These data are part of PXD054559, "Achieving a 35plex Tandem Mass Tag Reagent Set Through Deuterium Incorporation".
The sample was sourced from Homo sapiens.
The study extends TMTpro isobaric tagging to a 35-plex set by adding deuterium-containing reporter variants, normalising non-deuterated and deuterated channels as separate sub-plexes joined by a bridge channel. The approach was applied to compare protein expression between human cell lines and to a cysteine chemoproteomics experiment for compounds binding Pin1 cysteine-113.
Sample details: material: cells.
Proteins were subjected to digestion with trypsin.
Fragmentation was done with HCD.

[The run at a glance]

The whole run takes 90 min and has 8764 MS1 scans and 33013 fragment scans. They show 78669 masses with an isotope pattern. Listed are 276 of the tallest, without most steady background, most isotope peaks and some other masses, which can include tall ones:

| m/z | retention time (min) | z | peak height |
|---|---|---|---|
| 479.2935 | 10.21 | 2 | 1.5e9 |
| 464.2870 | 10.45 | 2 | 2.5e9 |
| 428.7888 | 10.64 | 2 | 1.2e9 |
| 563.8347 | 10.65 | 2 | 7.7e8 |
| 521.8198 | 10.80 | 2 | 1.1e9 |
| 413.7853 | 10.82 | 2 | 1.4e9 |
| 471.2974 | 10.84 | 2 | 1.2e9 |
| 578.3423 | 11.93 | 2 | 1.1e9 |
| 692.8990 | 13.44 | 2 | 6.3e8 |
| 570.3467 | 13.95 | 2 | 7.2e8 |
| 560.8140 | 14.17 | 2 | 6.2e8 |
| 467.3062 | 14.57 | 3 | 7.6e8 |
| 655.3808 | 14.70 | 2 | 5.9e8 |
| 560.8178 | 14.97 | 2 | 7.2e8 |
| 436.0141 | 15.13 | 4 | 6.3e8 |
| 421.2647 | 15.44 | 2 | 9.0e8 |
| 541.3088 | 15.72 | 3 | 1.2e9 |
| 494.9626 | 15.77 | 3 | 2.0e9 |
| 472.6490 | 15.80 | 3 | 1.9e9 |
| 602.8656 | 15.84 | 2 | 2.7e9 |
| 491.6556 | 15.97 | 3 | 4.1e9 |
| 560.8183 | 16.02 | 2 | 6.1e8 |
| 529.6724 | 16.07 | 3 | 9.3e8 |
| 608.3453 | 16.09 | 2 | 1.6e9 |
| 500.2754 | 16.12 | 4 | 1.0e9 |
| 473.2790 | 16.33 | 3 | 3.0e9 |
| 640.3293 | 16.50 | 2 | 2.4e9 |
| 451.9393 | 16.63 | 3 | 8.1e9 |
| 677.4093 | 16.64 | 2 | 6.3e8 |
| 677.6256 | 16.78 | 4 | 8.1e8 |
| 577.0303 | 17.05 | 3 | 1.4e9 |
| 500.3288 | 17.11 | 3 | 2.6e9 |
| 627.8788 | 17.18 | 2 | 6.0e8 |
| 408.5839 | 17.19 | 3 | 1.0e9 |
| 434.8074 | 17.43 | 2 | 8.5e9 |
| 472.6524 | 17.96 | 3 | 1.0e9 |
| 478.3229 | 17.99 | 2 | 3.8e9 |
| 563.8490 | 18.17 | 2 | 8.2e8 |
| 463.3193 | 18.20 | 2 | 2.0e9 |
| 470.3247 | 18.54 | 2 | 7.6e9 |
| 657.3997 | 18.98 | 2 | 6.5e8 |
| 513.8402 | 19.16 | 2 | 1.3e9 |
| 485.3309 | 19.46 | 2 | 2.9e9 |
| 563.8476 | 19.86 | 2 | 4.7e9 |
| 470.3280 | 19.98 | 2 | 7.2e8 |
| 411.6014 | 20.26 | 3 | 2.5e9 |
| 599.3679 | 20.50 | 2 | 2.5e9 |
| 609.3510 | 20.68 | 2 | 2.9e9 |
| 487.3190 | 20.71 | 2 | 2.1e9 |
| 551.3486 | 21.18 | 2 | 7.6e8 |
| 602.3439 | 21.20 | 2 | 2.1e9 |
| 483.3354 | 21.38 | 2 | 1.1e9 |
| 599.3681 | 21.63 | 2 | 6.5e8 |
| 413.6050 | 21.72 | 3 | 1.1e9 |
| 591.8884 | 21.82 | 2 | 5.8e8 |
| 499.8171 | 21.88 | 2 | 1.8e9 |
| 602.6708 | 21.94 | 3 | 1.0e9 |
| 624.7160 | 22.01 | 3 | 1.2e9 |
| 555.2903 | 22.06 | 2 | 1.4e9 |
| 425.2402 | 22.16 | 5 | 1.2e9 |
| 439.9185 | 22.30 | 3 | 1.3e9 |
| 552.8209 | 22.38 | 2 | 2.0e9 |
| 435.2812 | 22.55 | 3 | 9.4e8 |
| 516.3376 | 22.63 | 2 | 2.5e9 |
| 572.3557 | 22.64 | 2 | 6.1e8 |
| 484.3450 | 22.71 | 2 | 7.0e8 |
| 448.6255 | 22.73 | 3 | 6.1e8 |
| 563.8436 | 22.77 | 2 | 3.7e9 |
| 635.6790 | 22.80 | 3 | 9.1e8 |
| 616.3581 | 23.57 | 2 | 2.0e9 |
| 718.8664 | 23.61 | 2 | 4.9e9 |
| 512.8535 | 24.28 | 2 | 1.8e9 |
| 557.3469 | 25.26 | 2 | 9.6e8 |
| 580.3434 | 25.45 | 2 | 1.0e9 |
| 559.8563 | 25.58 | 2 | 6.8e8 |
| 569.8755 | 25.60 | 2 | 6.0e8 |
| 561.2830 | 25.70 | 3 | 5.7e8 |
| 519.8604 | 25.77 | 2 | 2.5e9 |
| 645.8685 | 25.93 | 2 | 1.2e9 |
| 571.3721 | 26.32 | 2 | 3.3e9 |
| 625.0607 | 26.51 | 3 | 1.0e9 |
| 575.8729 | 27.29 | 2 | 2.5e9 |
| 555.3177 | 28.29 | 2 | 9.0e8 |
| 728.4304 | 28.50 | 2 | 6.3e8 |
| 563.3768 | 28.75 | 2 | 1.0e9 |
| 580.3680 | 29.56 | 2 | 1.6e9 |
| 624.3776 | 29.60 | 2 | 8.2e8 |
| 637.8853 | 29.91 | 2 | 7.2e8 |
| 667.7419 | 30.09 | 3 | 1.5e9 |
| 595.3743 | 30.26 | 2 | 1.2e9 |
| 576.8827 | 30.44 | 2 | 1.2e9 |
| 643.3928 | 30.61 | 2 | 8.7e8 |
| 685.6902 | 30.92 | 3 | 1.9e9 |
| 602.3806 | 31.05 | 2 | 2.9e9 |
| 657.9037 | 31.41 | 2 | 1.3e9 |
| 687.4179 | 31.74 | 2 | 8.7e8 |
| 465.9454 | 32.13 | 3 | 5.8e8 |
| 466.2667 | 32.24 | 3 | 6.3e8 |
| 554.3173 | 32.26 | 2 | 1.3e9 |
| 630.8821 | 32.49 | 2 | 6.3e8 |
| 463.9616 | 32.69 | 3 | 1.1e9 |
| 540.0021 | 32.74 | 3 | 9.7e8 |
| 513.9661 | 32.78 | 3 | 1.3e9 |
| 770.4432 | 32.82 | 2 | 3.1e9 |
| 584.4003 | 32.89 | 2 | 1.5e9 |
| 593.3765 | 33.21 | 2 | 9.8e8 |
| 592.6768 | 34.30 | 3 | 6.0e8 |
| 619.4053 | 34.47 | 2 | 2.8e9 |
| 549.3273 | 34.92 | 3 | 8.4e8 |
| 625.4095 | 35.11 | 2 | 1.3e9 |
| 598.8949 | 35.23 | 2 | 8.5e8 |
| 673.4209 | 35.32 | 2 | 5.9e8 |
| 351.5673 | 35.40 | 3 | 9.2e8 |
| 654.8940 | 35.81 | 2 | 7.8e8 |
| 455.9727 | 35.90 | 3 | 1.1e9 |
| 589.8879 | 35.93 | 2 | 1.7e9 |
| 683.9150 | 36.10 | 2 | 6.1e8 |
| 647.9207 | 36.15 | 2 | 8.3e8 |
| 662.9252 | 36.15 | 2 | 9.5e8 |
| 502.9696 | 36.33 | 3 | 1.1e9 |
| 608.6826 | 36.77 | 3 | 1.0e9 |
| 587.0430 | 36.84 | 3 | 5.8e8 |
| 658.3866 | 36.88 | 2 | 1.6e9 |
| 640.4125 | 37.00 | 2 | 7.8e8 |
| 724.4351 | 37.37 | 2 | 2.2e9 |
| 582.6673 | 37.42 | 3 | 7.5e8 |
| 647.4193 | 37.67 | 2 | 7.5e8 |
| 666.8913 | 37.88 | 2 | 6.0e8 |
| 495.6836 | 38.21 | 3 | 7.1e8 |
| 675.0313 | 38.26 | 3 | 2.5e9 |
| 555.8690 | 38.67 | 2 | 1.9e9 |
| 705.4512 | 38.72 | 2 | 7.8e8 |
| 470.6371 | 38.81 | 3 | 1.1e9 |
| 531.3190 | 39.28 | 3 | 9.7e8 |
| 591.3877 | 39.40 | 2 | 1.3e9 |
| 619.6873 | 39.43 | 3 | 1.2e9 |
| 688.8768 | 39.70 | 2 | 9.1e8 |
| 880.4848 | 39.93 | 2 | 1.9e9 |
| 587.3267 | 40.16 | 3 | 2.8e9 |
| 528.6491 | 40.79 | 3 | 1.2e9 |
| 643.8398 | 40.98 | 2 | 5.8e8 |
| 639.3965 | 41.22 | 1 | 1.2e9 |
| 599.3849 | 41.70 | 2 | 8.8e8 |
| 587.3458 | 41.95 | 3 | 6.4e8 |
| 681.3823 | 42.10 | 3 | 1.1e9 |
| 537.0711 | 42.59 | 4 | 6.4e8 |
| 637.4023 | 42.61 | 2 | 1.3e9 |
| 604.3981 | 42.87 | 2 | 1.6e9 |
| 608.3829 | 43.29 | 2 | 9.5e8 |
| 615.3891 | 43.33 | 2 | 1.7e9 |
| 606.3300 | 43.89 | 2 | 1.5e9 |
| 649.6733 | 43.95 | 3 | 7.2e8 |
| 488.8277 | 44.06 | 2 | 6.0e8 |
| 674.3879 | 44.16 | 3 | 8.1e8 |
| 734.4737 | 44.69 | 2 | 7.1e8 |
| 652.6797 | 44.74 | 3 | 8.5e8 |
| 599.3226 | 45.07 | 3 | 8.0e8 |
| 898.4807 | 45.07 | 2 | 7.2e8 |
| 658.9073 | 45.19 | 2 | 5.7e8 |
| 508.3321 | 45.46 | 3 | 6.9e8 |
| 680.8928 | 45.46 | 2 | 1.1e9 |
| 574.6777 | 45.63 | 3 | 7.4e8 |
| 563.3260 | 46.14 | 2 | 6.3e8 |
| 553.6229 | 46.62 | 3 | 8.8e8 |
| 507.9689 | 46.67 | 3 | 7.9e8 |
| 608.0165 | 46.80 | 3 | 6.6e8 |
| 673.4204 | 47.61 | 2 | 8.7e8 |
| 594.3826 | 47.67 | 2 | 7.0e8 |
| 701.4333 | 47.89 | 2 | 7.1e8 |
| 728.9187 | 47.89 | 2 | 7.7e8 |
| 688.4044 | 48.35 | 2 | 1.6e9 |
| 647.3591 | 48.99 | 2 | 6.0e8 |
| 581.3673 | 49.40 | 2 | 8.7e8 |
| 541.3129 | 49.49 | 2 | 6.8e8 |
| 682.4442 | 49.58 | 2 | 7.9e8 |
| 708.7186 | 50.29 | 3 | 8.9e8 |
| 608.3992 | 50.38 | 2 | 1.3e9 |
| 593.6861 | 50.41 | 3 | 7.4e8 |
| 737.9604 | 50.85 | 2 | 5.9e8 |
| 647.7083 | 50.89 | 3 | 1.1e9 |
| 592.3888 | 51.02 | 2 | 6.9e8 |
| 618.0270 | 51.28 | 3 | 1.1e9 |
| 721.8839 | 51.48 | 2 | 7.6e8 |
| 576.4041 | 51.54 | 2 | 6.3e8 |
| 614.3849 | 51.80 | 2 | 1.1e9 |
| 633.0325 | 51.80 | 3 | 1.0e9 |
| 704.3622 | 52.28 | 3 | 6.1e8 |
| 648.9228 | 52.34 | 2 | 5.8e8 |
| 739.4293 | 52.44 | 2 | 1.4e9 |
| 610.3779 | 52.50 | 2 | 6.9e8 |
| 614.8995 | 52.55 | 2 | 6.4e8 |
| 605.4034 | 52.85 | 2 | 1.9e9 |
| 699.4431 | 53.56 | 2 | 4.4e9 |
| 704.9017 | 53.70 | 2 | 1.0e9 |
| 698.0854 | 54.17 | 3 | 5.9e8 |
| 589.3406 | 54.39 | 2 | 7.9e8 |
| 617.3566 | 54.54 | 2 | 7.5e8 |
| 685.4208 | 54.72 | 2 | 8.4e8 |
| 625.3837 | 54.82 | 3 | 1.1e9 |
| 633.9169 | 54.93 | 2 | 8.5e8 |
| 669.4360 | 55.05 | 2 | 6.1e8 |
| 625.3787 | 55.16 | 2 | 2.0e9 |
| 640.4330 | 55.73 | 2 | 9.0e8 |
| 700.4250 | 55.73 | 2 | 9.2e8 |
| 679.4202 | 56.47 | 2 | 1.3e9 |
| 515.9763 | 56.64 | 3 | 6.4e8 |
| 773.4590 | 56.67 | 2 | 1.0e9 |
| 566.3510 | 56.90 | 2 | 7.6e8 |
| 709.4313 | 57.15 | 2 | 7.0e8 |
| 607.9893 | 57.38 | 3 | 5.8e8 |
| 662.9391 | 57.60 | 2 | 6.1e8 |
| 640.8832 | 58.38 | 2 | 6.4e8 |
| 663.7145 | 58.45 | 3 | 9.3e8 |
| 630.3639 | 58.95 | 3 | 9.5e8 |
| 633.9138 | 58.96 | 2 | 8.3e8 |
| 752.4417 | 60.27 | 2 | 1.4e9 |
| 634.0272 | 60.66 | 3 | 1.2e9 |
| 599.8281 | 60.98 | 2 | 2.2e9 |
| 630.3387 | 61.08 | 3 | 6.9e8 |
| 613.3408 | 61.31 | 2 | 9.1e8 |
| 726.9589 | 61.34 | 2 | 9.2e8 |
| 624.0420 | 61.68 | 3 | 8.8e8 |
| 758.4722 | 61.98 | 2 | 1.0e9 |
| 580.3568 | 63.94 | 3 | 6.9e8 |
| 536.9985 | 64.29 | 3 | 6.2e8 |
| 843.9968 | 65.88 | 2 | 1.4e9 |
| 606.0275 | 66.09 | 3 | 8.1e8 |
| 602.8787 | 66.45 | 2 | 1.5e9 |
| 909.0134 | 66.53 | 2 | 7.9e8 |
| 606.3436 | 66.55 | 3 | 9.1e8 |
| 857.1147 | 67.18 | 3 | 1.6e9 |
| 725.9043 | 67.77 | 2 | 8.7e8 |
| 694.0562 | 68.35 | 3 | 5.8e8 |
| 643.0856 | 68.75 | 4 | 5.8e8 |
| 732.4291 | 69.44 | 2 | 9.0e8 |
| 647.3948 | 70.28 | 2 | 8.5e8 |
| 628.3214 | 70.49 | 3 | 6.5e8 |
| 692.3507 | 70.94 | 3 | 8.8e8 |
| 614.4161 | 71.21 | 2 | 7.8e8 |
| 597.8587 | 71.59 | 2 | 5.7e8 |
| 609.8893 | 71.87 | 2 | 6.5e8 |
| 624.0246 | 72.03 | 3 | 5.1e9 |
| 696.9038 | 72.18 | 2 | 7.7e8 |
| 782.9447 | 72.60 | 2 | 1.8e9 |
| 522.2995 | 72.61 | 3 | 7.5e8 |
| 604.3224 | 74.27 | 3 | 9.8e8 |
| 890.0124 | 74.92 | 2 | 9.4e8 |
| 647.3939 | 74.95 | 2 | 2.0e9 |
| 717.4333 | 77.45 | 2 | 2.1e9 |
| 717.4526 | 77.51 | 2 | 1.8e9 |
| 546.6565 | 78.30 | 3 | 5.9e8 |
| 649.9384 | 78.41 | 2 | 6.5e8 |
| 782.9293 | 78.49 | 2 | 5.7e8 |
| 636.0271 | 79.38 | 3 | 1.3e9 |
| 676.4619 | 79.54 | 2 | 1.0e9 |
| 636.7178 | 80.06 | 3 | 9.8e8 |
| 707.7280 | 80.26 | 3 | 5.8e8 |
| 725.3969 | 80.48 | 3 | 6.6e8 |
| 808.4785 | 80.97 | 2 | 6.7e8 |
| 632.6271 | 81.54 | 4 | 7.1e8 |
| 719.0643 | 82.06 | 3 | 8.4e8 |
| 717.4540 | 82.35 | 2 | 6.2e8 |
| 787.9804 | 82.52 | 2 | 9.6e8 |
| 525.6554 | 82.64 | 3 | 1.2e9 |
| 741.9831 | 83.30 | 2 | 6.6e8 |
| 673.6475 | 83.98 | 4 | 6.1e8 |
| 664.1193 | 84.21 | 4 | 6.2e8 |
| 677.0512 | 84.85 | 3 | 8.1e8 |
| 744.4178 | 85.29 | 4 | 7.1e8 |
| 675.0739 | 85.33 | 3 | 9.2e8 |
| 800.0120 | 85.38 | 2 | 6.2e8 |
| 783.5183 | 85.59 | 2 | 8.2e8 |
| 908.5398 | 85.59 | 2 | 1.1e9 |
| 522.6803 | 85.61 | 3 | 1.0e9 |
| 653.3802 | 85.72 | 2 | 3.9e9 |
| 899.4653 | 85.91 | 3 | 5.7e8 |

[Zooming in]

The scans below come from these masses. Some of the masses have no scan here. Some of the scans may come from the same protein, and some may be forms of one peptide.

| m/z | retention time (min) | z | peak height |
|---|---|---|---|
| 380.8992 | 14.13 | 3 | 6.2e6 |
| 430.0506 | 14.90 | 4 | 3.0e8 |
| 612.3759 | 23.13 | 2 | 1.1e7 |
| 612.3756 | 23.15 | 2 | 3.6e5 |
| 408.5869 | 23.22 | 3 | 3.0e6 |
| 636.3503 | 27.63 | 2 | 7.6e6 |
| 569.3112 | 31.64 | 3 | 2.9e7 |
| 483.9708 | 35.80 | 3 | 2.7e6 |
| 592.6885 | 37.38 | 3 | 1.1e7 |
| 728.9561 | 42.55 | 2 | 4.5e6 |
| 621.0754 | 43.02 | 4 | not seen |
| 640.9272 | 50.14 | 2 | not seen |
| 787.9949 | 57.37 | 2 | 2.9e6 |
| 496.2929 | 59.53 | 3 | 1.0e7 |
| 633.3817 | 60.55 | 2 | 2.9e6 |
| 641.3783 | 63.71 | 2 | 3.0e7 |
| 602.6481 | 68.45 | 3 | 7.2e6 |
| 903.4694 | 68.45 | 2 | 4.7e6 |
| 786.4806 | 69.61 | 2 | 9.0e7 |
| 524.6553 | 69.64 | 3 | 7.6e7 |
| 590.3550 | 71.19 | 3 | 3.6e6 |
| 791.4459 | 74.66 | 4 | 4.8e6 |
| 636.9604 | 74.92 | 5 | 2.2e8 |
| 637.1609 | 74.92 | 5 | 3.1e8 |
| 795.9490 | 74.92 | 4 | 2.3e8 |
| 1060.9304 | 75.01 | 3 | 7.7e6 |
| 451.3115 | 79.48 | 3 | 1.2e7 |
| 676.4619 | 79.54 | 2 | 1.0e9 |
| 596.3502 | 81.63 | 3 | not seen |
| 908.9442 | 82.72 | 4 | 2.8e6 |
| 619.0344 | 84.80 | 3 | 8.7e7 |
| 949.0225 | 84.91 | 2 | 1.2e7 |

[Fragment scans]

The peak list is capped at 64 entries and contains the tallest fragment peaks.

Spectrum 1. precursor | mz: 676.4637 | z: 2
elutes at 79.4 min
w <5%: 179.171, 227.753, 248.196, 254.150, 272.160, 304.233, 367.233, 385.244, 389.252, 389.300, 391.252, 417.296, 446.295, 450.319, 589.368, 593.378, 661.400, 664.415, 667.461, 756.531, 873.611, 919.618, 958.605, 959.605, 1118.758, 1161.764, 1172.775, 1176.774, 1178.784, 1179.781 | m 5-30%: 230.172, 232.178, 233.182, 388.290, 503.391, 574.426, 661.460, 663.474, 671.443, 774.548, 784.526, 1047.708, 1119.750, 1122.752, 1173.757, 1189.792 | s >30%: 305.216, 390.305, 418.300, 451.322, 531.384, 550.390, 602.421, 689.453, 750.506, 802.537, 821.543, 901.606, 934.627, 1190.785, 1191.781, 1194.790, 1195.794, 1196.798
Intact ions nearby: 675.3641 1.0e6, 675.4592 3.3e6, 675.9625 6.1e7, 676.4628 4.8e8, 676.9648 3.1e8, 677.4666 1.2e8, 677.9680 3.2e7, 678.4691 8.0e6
Peak assignments: 451.322: y1, 550.390: y2, 663.474: y3, 750.506: y4, 821.543: y5, 934.627: y6, 418.300: b1, 531.384: b2, 602.421: b3, 689.453: b4, 802.537: b5, 901.606: b6, 671.443: b4-H2O, 784.526: b5-H2O, 390.305: a1, 503.391: a2, 574.426: a3, 661.460: a4, 774.548: a5, 873.611: a6, 667.461: precursor-H2O++, 254.150: int LAS-H2O, 272.160: int LAS, 385.244: int LASL, 305.216: whole tag
Putative peptide: (tmtpro)-LLASLVK(tmtpro)
Reliability: confident
Lower-ranked matches: nothing close
Protein: Transcription intermediary factor 1-beta (TRIM28, Q13263)

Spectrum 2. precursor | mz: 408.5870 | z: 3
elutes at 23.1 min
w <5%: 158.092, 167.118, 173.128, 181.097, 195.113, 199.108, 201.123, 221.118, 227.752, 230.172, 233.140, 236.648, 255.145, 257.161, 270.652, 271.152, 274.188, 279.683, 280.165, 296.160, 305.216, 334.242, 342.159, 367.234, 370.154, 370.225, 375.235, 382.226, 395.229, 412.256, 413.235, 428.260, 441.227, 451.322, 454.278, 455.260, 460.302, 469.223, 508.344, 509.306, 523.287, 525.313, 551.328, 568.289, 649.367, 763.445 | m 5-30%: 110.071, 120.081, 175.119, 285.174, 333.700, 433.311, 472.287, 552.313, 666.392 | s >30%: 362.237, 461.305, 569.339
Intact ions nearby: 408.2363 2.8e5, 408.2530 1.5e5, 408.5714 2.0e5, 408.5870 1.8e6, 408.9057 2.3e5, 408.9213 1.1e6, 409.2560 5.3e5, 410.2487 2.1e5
Peak assignments: 175.119: y1, 274.188: y2, 375.235: y3, 472.287: y4, 236.648: y4++, 569.339: y5, 285.174: y5++, 666.392: y6, 333.700: y6++, 763.445: y7, 382.226: y7++, 362.237: b1, 461.305: b2, 158.092: y1-NH3, 257.161: y2-NH3, 454.278: y4-H2O, 455.260: y4-NH3, 551.328: y5-H2O, 552.313: y5-NH3, 649.367: y6-NH3, 334.242: a1, 433.311: a2, 167.118: int PP-CO, 173.128: int TV-CO, 181.097: int PT-H2O, 195.113: int PP, 199.108: int PT, 201.123: int TV, 296.160: int PPT, 395.229: int PPTV, 305.216: whole tag
Putative peptide: (tmtpro)-GVPPPPTVR
Reliability: confident
Lower-ranked matches: nothing close
Protein: KH domain-containing, RNA-binding, signal transduction-associated protein 1 (KHDRBS1, Q07666)

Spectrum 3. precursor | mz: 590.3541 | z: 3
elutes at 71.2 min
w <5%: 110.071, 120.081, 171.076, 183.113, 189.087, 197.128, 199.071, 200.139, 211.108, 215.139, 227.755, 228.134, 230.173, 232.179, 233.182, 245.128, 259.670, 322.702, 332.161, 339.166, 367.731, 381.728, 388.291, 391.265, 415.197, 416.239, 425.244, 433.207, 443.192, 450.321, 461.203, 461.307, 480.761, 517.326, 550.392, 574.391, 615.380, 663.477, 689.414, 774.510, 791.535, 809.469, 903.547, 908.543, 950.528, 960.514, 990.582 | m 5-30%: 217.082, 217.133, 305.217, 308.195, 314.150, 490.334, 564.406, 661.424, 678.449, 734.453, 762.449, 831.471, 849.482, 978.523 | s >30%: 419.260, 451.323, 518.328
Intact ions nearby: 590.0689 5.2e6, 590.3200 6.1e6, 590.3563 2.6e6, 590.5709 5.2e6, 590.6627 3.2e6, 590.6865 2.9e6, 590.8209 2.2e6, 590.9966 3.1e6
Peak assignments: 451.323: y1, 564.406: y2, 678.449: y3, 791.535: y4, 419.260: b1, 518.328: b2, 615.380: b3, 762.449: b4, 849.482: b5, 978.523: b6, 661.424: y3-NH3, 774.510: y4-NH3, 903.547: y5-NH3, 990.582: y6-NH3, 831.471: b5-H2O, 960.514: b6-H2O, 391.265: a1, 490.334: a2, 734.453: a4, 950.528: a6, 189.087: int SE-CO, 197.128: int VP, 199.071: int SE-H2O, 200.139: int LN-CO, 217.082: int SE, 217.133: int PF-CO, 228.134: int LN, 245.128: int PF, 314.150: int PFS-H2O, 332.161: int PFS, 461.203: int PFSE, 120.081: Imm-F, 305.217: whole tag
Putative peptide: (tmtpro)-NVPFSELNLK(tmtpro)
Reliability: confident
Lower-ranked matches: nothing close
Protein: Zinc finger protein 638 (ZNF638, Q14966)

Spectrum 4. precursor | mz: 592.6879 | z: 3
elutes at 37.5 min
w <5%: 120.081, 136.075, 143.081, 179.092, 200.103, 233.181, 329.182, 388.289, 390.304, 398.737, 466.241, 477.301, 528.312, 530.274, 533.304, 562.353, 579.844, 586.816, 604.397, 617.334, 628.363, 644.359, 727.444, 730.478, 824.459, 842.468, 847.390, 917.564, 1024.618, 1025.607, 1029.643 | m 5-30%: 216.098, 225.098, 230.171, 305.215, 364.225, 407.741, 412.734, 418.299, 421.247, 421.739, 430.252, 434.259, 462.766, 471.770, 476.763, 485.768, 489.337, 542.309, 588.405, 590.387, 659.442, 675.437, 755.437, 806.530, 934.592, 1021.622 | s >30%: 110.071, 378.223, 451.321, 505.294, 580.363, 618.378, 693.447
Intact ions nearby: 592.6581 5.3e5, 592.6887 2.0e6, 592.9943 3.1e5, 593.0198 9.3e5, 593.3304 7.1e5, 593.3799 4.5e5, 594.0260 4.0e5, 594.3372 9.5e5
Peak assignments: 451.321: y1, 580.363: y2, 693.447: y3, 806.530: y4, 934.592: y5, 1021.622: y6, 579.844: y7++, 434.259: b1, 505.294: b2, 618.378: b3, 755.437: b4, 378.223: b4++, 842.468: b5, 421.739: b5++, 485.768: b6++, 542.309: b7++, 562.353: y2-H2O, 675.437: y3-H2O, 917.564: y5-NH3, 824.459: b5-H2O, 412.734: b5-H2O++, 476.763: b6-H2O++, 533.304: b7-H2O++, 477.301: a2, 590.387: a3, 727.444: a4, 216.098: int SQ, 225.098: int HS, 329.182: int SQL, 466.241: int IHSQ, 110.071: Imm-H, 305.215: whole tag
Putative peptide: (tmtpro)-EAIHSQLLEK(tmtpro)
Reliability: confident
Lower-ranked matches: nothing close
Protein: Prefoldin subunit 1 (PFDN1, O60925)

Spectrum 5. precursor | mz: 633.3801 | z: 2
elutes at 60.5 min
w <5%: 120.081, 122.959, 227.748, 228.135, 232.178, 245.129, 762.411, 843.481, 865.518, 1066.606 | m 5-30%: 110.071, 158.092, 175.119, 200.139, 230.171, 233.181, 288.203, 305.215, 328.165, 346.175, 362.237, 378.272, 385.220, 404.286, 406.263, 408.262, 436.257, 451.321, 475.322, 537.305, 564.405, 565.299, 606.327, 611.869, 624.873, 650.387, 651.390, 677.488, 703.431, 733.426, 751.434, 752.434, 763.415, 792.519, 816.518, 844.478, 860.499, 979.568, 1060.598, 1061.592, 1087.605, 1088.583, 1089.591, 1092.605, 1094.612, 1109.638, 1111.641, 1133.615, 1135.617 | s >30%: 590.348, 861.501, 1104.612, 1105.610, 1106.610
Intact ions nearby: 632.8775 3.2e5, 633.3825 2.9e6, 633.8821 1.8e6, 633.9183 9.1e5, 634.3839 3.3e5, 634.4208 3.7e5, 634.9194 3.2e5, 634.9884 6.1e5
Peak assignments: 175.119: y1, 288.203: y2, 860.499: y7, 406.263: b1, 650.387: b3, 751.434: b4, 158.092: y1-NH3, 385.220: y3-NH3, 843.481: y7-NH3, 733.426: b4-H2O, 378.272: a1, 475.322: a2, 624.873: precursor-NH3++, 120.081: Imm-F, 305.215: whole tag
Putative peptide: (tmtpro)-TPFTLNLR
Reliability: confident
Lower-ranked matches: nothing close
Protein: USP6 N-terminal-like protein (USP6NL, Q92738)

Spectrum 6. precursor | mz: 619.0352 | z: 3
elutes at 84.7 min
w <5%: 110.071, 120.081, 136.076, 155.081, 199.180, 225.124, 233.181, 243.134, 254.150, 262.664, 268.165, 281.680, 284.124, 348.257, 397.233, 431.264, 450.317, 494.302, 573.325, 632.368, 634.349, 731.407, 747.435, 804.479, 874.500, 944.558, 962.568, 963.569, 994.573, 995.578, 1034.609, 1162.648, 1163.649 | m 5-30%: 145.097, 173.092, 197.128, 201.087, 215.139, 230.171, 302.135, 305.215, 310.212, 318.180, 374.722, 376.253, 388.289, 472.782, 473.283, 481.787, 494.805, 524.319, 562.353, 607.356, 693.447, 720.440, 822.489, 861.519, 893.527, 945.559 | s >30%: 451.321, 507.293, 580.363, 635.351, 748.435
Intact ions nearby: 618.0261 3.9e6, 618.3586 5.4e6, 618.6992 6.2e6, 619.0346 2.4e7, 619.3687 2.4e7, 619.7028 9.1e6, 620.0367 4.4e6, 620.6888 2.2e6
Peak assignments: 451.321: y1, 580.363: y2, 693.447: y3, 822.489: y4, 893.527: y5, 994.573: y6, 376.253: b1, 507.293: b2, 635.351: b3, 748.435: b4, 861.519: b5, 962.568: b6, 1162.648: b8, 562.353: y2-H2O, 281.680: y2-H2O++, 804.479: y4-H2O, 731.407: b4-NH3, 944.558: b6-H2O, 348.257: a1, 607.356: a3, 720.440: a4, 145.097: int TA-CO, 155.081: int TA-H2O, 173.092: int TA, 197.128: int LT-H2O, 201.087: int AE, 215.139: int LT, 225.124: int EI-H2O, 243.134: int EI, 284.124: int TAE-H2O, 302.135: int TAE, 305.215: whole tag, 963.569: b6 isotope, 995.578: y6 isotope, 1163.649: b8 isotope
Putative peptide: (tmtpro)-AMQLLTAEIEK(tmtpro)
Reliability: confident
Lower-ranked matches: nothing close
Protein: KH domain-containing, RNA-binding, signal transduction-associated protein 1 (KHDRBS1, Q07666)

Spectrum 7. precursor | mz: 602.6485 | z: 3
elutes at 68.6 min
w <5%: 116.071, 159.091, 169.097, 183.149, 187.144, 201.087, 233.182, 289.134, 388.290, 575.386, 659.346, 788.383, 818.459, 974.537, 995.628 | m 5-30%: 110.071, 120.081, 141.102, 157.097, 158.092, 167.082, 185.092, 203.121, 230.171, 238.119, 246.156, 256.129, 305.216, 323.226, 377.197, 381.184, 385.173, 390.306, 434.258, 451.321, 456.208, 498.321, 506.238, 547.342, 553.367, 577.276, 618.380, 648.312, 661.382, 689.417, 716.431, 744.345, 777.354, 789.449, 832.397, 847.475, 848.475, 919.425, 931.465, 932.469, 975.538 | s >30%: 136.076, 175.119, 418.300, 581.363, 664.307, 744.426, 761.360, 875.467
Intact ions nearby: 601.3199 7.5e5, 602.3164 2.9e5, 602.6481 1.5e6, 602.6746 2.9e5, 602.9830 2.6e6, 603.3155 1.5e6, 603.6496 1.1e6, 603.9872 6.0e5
Peak assignments: 175.119: y1, 377.197: y3, 506.238: y4, 577.276: y5, 664.307: y6, 761.360: y7, 381.184: y7++, 832.397: y8, 931.465: y9, 418.300: b1, 581.363: b2, 744.426: b3, 875.467: b4, 974.537: b5, 158.092: y1-NH3, 289.134: y2-NH3, 390.306: a1, 553.367: a2, 716.431: a3, 847.475: a4, 141.102: int AP-CO, 157.097: int PS-CO, 167.082: int PS-H2O, 169.097: int AP, 185.092: int PS, 201.087: int AE, 238.119: int APS-H2O, 256.129: int APS, 385.173: int PSAE, 456.208: int PSAEA, 136.076: Imm-Y, 305.216: whole tag
Putative peptide: (tmtpro)-LYYMVAPSAEAMR
Reliability: confident
Lower-ranked matches: nothing close
Protein: Pleckstrin homology-like domain family B member 1 (PHLDB1, Q86UU1)

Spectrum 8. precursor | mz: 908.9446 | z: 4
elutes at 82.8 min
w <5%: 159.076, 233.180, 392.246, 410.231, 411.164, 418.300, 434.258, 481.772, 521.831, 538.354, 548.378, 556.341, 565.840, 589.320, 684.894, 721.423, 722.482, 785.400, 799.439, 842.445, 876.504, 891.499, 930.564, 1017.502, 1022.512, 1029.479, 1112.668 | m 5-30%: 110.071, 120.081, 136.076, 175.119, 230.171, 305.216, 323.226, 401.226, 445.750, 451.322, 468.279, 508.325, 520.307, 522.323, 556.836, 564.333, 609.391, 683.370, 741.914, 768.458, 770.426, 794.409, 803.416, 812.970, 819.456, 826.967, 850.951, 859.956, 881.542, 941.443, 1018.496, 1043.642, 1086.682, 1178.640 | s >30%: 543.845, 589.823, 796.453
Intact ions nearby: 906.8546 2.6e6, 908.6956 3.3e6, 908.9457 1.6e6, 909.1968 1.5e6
Peak assignments: 175.119: y1, 1029.479: y9, 941.443: y19++, 392.246: b1, 564.333: b3, 819.456: b6, 110.071: Imm-H, 305.216: whole tag
Putative peptide: (tmtpro)-STAPSAAASASASAAASSPAGGGAEALELLEHCGVCR
Reliability: possible
Lower-ranked matches: nothing close
Protein: Transcription intermediary factor 1-beta (TRIM28, Q13263), if the peptide is right

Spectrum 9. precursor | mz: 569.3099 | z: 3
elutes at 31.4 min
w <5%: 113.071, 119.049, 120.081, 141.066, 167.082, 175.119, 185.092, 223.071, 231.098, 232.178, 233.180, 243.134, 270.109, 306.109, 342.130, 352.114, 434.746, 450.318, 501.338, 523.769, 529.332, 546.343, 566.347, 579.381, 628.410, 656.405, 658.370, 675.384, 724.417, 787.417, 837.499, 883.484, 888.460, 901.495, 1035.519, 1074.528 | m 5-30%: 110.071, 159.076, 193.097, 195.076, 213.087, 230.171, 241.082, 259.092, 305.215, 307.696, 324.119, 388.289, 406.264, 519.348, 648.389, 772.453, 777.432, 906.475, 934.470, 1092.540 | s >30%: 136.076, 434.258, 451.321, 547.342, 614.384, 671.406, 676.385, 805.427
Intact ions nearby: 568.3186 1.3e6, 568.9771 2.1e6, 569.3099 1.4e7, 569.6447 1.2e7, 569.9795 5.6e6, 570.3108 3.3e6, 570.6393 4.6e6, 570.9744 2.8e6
Peak assignments: 451.321: y1, 614.384: y2, 307.696: y2++, 671.406: y3, 772.453: y4, 901.495: y5, 434.258: b1, 547.342: b2, 676.385: b3, 805.427: b4, 934.470: b5, 1035.519: b6, 1092.540: b7, 883.484: y5-H2O, 529.332: b2-H2O, 658.370: b3-H2O, 787.417: b4-H2O, 1074.528: b7-H2O, 406.264: a1, 519.348: a2, 648.389: a3, 777.432: a4, 906.475: a5, 141.066: int TG-H2O, 159.076: int TG, 213.087: int ET-H2O, 231.098: int ET, 241.082: int EE-H2O, 243.134: int LE, 259.092: int EE, 136.076: Imm-Y, 305.215: whole tag
Putative peptide: (tmtpro)-ELEEETGYK(tmtpro)
Reliability: confident
Lower-ranked matches: nothing close
Protein: ADP-sugar pyrophosphatase (NUDT5, Q9UKK9)

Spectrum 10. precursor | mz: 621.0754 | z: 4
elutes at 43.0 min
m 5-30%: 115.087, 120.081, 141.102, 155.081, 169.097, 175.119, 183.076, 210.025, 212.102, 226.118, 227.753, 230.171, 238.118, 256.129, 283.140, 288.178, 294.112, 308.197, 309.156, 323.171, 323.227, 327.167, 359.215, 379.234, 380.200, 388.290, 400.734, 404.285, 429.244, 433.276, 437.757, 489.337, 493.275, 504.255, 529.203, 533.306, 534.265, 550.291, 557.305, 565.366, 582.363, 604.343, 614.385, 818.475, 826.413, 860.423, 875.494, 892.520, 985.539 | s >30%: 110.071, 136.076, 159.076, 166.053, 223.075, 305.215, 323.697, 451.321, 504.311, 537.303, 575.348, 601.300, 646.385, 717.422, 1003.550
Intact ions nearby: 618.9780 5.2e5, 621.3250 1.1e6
Peak assignments: 166.053: y1, 223.075: y2, 294.112: y3, 601.300: y6, 826.413: y9, 433.276: b2, 504.311: b3, 575.348: b4, 646.385: b5, 717.422: b6, 818.475: b7, 875.494: b8, 1003.550: b9, 159.076: y2-CH4SO, 537.303: y6-CH4SO, 985.539: b9-H2O, 226.118: int PAG, 238.118: int PGT-H2O, 256.129: int PGT, 283.140: int GQP, 308.197: int PPL, 323.171: int PGAP, 327.167: int PGTA, 379.234: int APPL, 533.306: int PGAPPL, 305.215: whole tag
Putative peptide: (tmtpro)-GAAAAATGQPGTAPAGTPGAPPLAGM(ox)
Reliability: confident
Lower-ranked matches: nothing close
Protein: Transcription intermediary factor 1-beta (TRIM28, Q13263)

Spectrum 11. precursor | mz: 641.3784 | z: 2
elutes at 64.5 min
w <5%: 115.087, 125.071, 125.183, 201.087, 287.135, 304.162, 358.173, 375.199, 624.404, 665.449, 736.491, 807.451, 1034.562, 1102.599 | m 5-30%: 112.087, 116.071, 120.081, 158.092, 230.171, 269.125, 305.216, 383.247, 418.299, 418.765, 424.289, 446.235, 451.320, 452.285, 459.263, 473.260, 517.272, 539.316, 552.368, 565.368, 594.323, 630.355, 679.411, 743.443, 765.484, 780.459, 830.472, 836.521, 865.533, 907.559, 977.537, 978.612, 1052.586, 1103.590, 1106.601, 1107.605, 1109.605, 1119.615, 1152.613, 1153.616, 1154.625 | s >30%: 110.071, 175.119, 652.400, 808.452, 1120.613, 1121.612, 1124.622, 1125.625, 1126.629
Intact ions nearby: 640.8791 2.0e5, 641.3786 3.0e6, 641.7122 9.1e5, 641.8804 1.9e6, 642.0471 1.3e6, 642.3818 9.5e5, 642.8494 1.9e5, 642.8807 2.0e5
Peak assignments: 175.119: y1, 304.162: y2, 375.199: y3, 446.235: y4, 517.272: y5, 630.355: y6, 743.443: y7, 830.472: y8, 452.285: b1, 539.316: b2, 652.400: b3, 765.484: b4, 836.521: b5, 907.559: b6, 158.092: y1-NH3, 287.135: y2-NH3, 358.173: y3-NH3, 424.289: a1, 624.404: a3, 112.087: Imm-R-NH3, 120.081: Imm-F, 305.216: whole tag
Putative peptide: (tmtpro)-FSLLAAAER
Reliability: confident
Lower-ranked matches: nothing close
Protein: CDK5 and ABL1 enzyme substrate 1 (CABLES1, Q8TDN4)

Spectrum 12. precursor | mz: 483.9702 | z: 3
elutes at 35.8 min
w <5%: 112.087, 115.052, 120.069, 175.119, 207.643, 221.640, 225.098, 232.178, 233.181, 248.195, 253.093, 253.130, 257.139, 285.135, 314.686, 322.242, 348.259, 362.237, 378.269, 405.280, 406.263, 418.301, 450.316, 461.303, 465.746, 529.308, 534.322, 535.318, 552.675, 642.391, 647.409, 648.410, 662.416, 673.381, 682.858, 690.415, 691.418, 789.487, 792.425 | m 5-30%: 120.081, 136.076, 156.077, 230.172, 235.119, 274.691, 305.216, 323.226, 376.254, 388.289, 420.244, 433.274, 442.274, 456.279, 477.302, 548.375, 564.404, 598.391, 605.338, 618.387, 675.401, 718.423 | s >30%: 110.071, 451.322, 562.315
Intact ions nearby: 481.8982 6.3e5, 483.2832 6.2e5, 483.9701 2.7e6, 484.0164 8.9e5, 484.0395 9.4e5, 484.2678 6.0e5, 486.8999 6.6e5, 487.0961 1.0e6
Peak assignments: 451.322: y1, 548.375: y2, 274.691: y2++, 662.416: y3, 362.237: b1, 433.274: b2, 562.315: b3, 675.401: b4, 405.280: a2, 534.322: a3, 647.409: a4, 305.216: whole tag
Putative peptide: (tmtpro)-GAEIINPK(tmtpro)
Reliability: confident
Lower-ranked matches: nothing close
Protein: Zinc finger protein 638 (ZNF638, Q14966)

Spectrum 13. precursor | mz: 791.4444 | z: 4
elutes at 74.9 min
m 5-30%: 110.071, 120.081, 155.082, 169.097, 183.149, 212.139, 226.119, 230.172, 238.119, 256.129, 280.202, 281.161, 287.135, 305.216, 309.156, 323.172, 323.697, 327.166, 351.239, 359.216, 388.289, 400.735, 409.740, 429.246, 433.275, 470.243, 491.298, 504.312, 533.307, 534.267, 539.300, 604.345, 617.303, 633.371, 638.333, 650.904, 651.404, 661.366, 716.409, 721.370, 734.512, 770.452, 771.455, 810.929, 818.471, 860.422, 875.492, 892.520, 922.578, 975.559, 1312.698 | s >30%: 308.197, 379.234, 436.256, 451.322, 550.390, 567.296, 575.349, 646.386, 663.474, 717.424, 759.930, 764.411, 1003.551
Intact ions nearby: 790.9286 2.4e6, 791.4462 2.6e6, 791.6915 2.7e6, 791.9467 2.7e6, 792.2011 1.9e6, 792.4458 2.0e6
Peak assignments: none made
Putative peptide: unassigned

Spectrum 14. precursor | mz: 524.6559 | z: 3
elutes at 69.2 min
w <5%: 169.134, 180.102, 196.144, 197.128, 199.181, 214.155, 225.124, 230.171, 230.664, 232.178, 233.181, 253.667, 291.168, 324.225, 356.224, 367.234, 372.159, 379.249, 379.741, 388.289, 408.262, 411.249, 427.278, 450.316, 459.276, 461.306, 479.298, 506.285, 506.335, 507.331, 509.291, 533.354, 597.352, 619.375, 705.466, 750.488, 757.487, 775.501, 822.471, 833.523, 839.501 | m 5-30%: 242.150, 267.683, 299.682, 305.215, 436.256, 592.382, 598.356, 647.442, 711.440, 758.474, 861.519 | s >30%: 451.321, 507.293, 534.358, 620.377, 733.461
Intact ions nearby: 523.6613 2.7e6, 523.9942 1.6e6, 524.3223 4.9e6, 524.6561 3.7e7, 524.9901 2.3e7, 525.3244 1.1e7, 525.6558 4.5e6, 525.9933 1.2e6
Peak assignments: 451.321: y1, 598.356: y2, 299.682: y2++, 711.440: y3, 356.224: y3++, 839.501: y4, 436.256: b1, 507.293: b2, 620.377: b3, 733.461: b4, 861.519: b5, 534.358: y2-CH4SO, 267.683: y2-CH4SO++, 291.168: y2-NH3++, 647.442: y3-CH4SO, 324.225: y3-CH4SO++, 775.501: y4-CH4SO, 822.471: y4-NH3, 408.262: a1, 479.298: a2, 592.382: a3, 705.466: a4, 833.523: a5, 214.155: int LQ-CO, 242.150: int LQ, 305.215: whole tag
Putative peptide: (tmtpro)-MAILQIM(ox)K(tmtpro)
Reliability: confident
Lower-ranked matches: nothing close
Protein: Transcription intermediary factor 1-beta (TRIM28, Q13263)

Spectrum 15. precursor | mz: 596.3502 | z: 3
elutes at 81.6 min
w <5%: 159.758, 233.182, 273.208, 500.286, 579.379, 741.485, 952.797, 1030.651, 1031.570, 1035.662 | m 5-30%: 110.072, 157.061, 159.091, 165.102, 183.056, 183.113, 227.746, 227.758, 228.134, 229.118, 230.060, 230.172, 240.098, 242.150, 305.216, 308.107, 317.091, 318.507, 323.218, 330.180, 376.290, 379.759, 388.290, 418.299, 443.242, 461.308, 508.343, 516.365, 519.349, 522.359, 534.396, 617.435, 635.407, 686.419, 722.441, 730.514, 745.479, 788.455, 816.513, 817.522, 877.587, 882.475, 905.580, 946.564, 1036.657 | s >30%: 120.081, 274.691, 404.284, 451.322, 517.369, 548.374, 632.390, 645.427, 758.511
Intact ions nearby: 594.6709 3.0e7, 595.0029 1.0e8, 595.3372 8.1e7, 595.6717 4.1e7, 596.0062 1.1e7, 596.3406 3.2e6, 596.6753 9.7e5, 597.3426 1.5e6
Peak assignments: 451.322: y1, 548.374: y2, 274.691: y2++, 635.407: y3, 722.441: y4, 882.475: y5, 404.284: b1, 517.369: b2, 645.427: b3, 758.511: b4, 905.580: b5, 741.485: b4-NH3, 376.290: a1, 617.435: a3, 730.514: a4, 877.587: a5, 242.150: int LQ, 308.107: int FC(cam), 120.081: Imm-F, 305.216: whole tag
Putative peptide: (tmtpro)-VLQLFC(cam)SSPK(tmtpro)
Reliability: confident
Lower-ranked matches: nothing close
Protein: Coatomer subunit gamma-2 (COPG2, Q9UBF2) (or a close relative)

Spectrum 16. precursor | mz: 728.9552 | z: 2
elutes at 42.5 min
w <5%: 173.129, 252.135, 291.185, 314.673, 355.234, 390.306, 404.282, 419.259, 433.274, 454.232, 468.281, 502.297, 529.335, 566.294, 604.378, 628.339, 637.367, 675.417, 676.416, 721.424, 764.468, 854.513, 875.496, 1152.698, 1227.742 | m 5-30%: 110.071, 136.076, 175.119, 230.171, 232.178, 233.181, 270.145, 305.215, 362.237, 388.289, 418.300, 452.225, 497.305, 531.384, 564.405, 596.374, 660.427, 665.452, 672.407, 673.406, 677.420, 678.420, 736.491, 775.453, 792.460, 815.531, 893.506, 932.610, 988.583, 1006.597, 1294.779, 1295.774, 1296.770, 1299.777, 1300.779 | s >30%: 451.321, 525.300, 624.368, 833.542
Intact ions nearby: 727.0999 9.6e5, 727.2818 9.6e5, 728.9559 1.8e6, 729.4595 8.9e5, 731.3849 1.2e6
Peak assignments: 451.321: y1, 564.405: y2, 665.452: y3, 736.491: y4, 833.542: y5, 932.610: y6, 362.237: b1, 525.300: b2, 624.368: b3, 721.424: b4, 792.460: b5, 893.506: b6, 1006.597: b7, 815.531: y5-H2O, 875.496: b6-H2O, 988.583: b7-H2O, 497.305: a2, 596.374: a3, 764.468: a5, 252.135: int PAT-H2O, 270.145: int PAT, 136.076: Imm-Y, 305.215: whole tag
Putative peptide: (tmtpro)-GYVPATIK(tmtpro)
Reliability: confident
Lower-ranked matches: nothing close
Protein: Signal transducer and activator of transcription 6 (STAT6, P42226)

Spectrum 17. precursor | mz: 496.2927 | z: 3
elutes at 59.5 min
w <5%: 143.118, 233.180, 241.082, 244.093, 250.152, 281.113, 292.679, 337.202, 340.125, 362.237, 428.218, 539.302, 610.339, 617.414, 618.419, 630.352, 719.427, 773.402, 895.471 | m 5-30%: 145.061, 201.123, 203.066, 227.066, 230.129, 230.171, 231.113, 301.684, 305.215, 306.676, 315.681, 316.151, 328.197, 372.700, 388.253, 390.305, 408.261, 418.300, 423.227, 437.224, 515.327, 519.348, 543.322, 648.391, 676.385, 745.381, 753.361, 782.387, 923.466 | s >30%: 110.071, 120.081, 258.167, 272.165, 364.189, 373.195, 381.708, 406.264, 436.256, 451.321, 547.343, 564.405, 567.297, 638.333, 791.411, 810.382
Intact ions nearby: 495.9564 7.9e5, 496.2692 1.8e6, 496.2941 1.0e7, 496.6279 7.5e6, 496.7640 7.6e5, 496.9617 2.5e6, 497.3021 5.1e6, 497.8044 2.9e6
Peak assignments: none made
Putative peptide: none found

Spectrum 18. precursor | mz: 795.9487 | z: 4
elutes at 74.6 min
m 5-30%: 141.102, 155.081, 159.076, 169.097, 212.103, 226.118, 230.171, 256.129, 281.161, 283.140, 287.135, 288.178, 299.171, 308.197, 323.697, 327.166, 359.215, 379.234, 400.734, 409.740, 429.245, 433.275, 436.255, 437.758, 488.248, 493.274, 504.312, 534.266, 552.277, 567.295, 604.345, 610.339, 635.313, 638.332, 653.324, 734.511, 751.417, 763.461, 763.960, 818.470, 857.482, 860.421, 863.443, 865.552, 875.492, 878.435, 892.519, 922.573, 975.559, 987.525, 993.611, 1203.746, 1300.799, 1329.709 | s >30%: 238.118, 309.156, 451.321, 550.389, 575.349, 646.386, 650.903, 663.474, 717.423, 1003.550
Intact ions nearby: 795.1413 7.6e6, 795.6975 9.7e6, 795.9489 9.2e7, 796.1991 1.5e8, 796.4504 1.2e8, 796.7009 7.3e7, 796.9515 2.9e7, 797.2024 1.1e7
Relative to scan 10, this peptide measures about 699.49 Da heavier. The peaks in common include that scan's b2, b3, b4, b5, b6, b7, b8 and b9. Moved by the same mass: scan 10's y1 to 865.552 (y5 here), y2 to 922.573 (y6 here), y3 to 993.611 (y7 here), y6 to 1300.799 (y10 here).
Peak assignments: 451.321: y1, 550.389: y2, 663.474: y3, 734.511: y4, 865.552: y5, 922.573: y6, 993.611: y7, 1203.746: y9, 1300.799: y10, 650.903: y10++, 763.461: y13++, 433.275: b2, 504.312: b3, 575.349: b4, 646.386: b5, 717.423: b6, 818.470: b7, 875.492: b8, 1003.550: b9, 1329.709: b13, 857.482: b8-H2O, 975.559: a9, 141.102: int AP-CO, 155.081: int PG, 159.076: int TG, 169.097: int AP, 226.118: int QP, 238.118: int PGT-H2O, 256.129: int PGT, 283.140: int GQP, 287.135: int TGQ, 308.197: int PPL, 327.166: int PGTA, 379.234: int APPL, 436.255: int PPLAG, 567.295: int PPLAGM, 763.960: y13++ isotope
Putative peptide: (tmtpro)-GAAAAATGQPGTAPAGTPGAPPLAGMAIVK(tmtpro)
Reliability: confident
Lower-ranked matches: nothing close
Protein: Transcription intermediary factor 1-beta (TRIM28, Q13263)

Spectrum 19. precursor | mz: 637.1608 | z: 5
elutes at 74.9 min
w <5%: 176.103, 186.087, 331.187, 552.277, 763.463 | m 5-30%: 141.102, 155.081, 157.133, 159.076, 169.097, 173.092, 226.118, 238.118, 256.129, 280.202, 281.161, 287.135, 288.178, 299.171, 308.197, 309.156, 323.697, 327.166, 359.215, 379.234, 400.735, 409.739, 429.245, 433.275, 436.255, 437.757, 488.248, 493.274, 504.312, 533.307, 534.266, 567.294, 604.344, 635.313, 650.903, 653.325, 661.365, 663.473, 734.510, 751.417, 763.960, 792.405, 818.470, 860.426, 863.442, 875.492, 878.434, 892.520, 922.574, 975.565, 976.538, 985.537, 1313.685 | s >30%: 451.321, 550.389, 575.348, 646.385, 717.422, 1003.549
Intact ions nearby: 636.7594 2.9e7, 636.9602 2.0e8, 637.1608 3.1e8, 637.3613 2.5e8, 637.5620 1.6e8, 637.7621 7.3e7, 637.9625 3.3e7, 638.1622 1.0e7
Peak assignments: 451.321: y1, 550.389: y2, 663.473: y3, 734.510: y4, 922.574: y6, 650.903: y10++, 763.463: y13++, 433.275: b2, 504.312: b3, 575.348: b4, 646.385: b5, 717.422: b6, 818.470: b7, 875.492: b8, 1003.549: b9, 985.537: b9-H2O, 141.102: int AP-CO, 155.081: int PG, 159.076: int TG, 169.097: int AP, 173.092: int AT, 186.087: int GQ, 226.118: int QP, 238.118: int PGT-H2O, 256.129: int PGT, 287.135: int TGQ, 308.197: int PPL, 327.166: int PGTA, 379.234: int APPL, 436.255: int PPLAG, 533.307: int PGAPPL, 567.294: int PPLAGM, 763.960: y13++ isotope
Putative peptide: (tmtpro)-GAAAAATGQPGTAPAGTPGAPPLAGMAIVK(tmtpro) isolated at M+1
Reliability: confident
Lower-ranked matches: nothing close
Protein: Transcription intermediary factor 1-beta (TRIM28, Q13263)

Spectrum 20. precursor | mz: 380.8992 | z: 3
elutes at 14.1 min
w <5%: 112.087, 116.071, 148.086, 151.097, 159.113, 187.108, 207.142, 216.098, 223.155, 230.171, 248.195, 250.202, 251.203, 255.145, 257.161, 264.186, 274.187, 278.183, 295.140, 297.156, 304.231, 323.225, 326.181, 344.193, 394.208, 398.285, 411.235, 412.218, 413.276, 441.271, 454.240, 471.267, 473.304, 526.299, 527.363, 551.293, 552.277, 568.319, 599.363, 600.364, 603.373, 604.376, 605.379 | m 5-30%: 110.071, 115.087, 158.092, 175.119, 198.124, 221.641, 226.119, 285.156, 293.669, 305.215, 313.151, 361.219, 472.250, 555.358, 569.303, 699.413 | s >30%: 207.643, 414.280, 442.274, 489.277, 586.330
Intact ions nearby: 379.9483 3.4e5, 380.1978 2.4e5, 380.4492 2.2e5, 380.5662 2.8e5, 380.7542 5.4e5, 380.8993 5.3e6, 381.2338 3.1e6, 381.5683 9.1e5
Peak assignments: 175.119: y1, 274.187: y2, 361.219: y3, 489.277: y4, 586.330: y5, 293.669: y5++, 699.413: y6, 442.274: b1, 221.641: b1++, 555.358: b2, 278.183: b2++, 158.092: y1-NH3, 257.161: y2-NH3, 344.193: y3-NH3, 471.267: y4-H2O, 472.250: y4-NH3, 568.319: y5-H2O, 569.303: y5-NH3, 285.156: y5-NH3++, 414.280: a1, 527.363: a2, 159.113: int SV-CO, 187.108: int SV, 198.124: int PQ-CO, 216.098: int QS, 226.119: int PQ, 295.140: int PQS-H2O, 313.151: int PQS, 412.218: int PQSV, 110.071: Imm-H, 112.087: Imm-R-NH3, 305.215: whole tag
Putative peptide: (tmtpro)-HLPQSVR
Reliability: confident
Lower-ranked matches: nothing close
Protein: Pre-mRNA-processing factor 6 (PRPF6, O94906)

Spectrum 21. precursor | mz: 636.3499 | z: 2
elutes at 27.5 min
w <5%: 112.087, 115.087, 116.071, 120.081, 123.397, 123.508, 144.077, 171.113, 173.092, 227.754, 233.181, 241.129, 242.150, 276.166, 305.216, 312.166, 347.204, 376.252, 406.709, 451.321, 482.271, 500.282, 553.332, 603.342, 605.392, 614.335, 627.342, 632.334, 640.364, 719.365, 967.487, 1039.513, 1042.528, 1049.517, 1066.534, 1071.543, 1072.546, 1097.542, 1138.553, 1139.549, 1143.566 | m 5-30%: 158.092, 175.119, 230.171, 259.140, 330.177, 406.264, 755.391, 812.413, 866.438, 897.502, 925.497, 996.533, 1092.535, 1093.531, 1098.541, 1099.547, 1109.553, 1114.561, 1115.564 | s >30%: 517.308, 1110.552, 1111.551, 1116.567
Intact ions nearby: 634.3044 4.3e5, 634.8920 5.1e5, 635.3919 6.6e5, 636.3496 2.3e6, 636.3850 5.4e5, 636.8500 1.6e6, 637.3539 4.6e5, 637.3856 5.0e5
Peak assignments: 175.119: y1, 276.166: y2, 347.204: y3, 517.308: y5, 632.334: y6, 719.365: y7, 866.438: y8, 406.264: b1, 553.332: b2, 640.364: b3, 755.391: b4, 812.413: b5, 925.497: b6, 996.533: b7, 158.092: y1-NH3, 259.140: y2-NH3, 330.177: y3-NH3, 500.282: y5-NH3, 897.502: a6, 627.342: precursor-H2O++, 171.113: int GL, 173.092: int AT, 242.150: int GLA, 112.087: Imm-R-NH3, 120.081: Imm-F, 305.216: whole tag
Putative peptide: (tmtpro)-TFSDGLATR
Reliability: confident
Lower-ranked matches: nothing close
Protein: Pleckstrin homology-like domain family B member 1 (PHLDB1, Q86UU1)

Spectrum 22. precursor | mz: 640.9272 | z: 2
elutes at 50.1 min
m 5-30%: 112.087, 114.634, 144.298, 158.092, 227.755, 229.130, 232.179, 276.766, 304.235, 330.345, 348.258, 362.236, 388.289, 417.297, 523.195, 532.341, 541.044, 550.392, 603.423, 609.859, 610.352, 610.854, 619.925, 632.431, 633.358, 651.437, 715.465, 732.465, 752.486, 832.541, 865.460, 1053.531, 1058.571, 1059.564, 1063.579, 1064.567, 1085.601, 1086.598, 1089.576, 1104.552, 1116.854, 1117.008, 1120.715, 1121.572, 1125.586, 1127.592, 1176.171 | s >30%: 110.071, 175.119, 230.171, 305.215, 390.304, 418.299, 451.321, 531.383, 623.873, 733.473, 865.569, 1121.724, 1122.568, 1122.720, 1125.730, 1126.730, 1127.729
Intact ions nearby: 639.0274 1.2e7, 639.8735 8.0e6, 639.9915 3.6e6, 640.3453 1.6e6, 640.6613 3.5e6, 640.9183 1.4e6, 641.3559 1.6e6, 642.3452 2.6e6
Peak assignments: none made
Putative peptide: no confident match

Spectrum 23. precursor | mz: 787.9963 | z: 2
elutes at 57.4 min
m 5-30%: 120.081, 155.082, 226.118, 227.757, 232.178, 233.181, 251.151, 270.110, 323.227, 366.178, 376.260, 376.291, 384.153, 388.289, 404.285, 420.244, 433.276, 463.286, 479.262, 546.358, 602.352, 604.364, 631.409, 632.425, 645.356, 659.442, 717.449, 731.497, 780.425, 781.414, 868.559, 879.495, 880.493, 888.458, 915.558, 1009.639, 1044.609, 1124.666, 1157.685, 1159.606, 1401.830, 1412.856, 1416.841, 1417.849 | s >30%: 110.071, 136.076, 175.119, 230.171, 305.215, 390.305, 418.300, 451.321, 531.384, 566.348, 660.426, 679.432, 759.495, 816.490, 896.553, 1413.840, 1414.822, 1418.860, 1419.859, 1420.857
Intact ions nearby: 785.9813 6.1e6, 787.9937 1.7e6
Peak assignments: 451.321: y1, 566.348: y2, 679.432: y3, 816.490: y4, 915.558: y5, 1044.609: y6, 1157.685: y7, 418.300: b1, 531.384: b2, 660.426: b3, 759.495: b4, 896.553: b5, 1009.639: b6, 1124.666: b7, 390.305: a1, 731.497: a4, 868.559: a5, 251.151: int HI, 366.178: int EVH, 479.262: int LEVH, 110.071: Imm-H, 305.215: whole tag
Putative peptide: (tmtpro)-ILEVHIDK(tmtpro)
Reliability: confident
Lower-ranked matches: nothing close
Protein: DnaJ homolog subfamily A member 1 (DNAJA1, P31689)

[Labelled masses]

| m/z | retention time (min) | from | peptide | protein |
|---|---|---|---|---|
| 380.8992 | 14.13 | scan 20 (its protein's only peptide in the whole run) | (tmtpro)-HLPQSVR | PRPF6 (rests on one peptide) |
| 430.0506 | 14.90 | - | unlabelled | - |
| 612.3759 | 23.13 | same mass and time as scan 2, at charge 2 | (tmtpro)-GVPPPPTVR | KHDRBS1 |
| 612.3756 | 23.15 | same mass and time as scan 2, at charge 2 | (tmtpro)-GVPPPPTVR | KHDRBS1 |
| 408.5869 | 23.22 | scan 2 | (tmtpro)-GVPPPPTVR | KHDRBS1 |
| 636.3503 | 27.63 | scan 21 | (tmtpro)-TFSDGLATR | PHLDB1 |
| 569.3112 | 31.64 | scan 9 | (tmtpro)-ELEEETGYK(tmtpro) | NUDT5 |
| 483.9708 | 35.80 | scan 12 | (tmtpro)-GAEIINPK(tmtpro) | ZNF638 |
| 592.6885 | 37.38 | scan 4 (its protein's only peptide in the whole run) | (tmtpro)-EAIHSQLLEK(tmtpro) | PFDN1 (rests on one peptide) |
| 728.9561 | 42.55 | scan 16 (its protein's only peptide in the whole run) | (tmtpro)-GYVPATIK(tmtpro) | STAT6 (rests on one peptide) |
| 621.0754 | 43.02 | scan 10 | (tmtpro)-GAAAAATGQPGTAPAGTPGAPPLAGM(ox) | TRIM28 |
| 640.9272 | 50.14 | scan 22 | unlabelled | - |
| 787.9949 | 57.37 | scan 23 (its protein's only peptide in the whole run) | (tmtpro)-ILEVHIDK(tmtpro) | DNAJA1 (rests on one peptide) |
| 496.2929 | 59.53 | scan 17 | unlabelled | - |
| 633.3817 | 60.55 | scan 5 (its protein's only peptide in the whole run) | (tmtpro)-TPFTLNLR | USP6NL (rests on one peptide) |
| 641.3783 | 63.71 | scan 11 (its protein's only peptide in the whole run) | (tmtpro)-FSLLAAAER | CABLES1 (rests on one peptide) |
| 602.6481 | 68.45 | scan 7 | (tmtpro)-LYYMVAPSAEAMR | PHLDB1 |
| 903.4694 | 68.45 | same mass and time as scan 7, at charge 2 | (tmtpro)-LYYMVAPSAEAMR | PHLDB1 |
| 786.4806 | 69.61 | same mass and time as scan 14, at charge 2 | (tmtpro)-MAILQIM(ox)K(tmtpro) | TRIM28 |
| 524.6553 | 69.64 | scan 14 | (tmtpro)-MAILQIM(ox)K(tmtpro) | TRIM28 |
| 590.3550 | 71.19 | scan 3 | (tmtpro)-NVPFSELNLK(tmtpro) | ZNF638 |
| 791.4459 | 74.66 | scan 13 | unlabelled | - |
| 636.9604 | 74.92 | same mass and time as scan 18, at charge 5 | (tmtpro)-GAAAAATGQPGTAPAGTPGAPPLAGMAIVK(tmtpro) | TRIM28 |
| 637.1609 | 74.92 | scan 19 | (tmtpro)-GAAAAATGQPGTAPAGTPGAPPLAGMAIVK(tmtpro) isolated at M+1 | TRIM28 |
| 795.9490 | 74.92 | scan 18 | (tmtpro)-GAAAAATGQPGTAPAGTPGAPPLAGMAIVK(tmtpro) | TRIM28 |
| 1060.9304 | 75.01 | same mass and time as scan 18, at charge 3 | (tmtpro)-GAAAAATGQPGTAPAGTPGAPPLAGMAIVK(tmtpro) | TRIM28 |
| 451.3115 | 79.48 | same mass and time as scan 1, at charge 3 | (tmtpro)-LLASLVK(tmtpro) | TRIM28 |
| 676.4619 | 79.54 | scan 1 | (tmtpro)-LLASLVK(tmtpro) | TRIM28 |
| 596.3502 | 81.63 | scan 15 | (tmtpro)-VLQLFC(cam)SSPK(tmtpro) | COPG2 (or a close relative) |
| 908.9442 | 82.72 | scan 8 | (tmtpro)-STAPSAAASASASAAASSPAGGGAEALELLEHCGVCR (uncertain) | TRIM28, if the peptide is right |
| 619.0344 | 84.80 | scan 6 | (tmtpro)-AMQLLTAEIEK(tmtpro) | KHDRBS1 |
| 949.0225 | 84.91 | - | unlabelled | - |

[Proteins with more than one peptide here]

- Scans 1, 10, 14, 18 and 19: 4 peptides of Transcription intermediary factor 1-beta (TRIM28, Q13263). These scans cover residues 255-261, 297-304 and 525-554 of its 835 residues. Scan 8 may belong here too.
- Scans 2 and 6: 2 peptides of KH domain-containing, RNA-binding, signal transduction-associated protein 1 (KHDRBS1, Q07666). These scans cover residues 121-131 and 332-340 of its 443 residues.
- Scans 3 and 12: 2 peptides of Zinc finger protein 638 (ZNF638, Q14966). These scans cover residues 1213-1220 and 1571-1580 of its 1978 residues.
- Scans 7 and 21: 2 peptides of Pleckstrin homology-like domain family B member 1 (PHLDB1, Q86UU1). These scans cover residues 428-436 and 1347-1359 of its 1377 residues.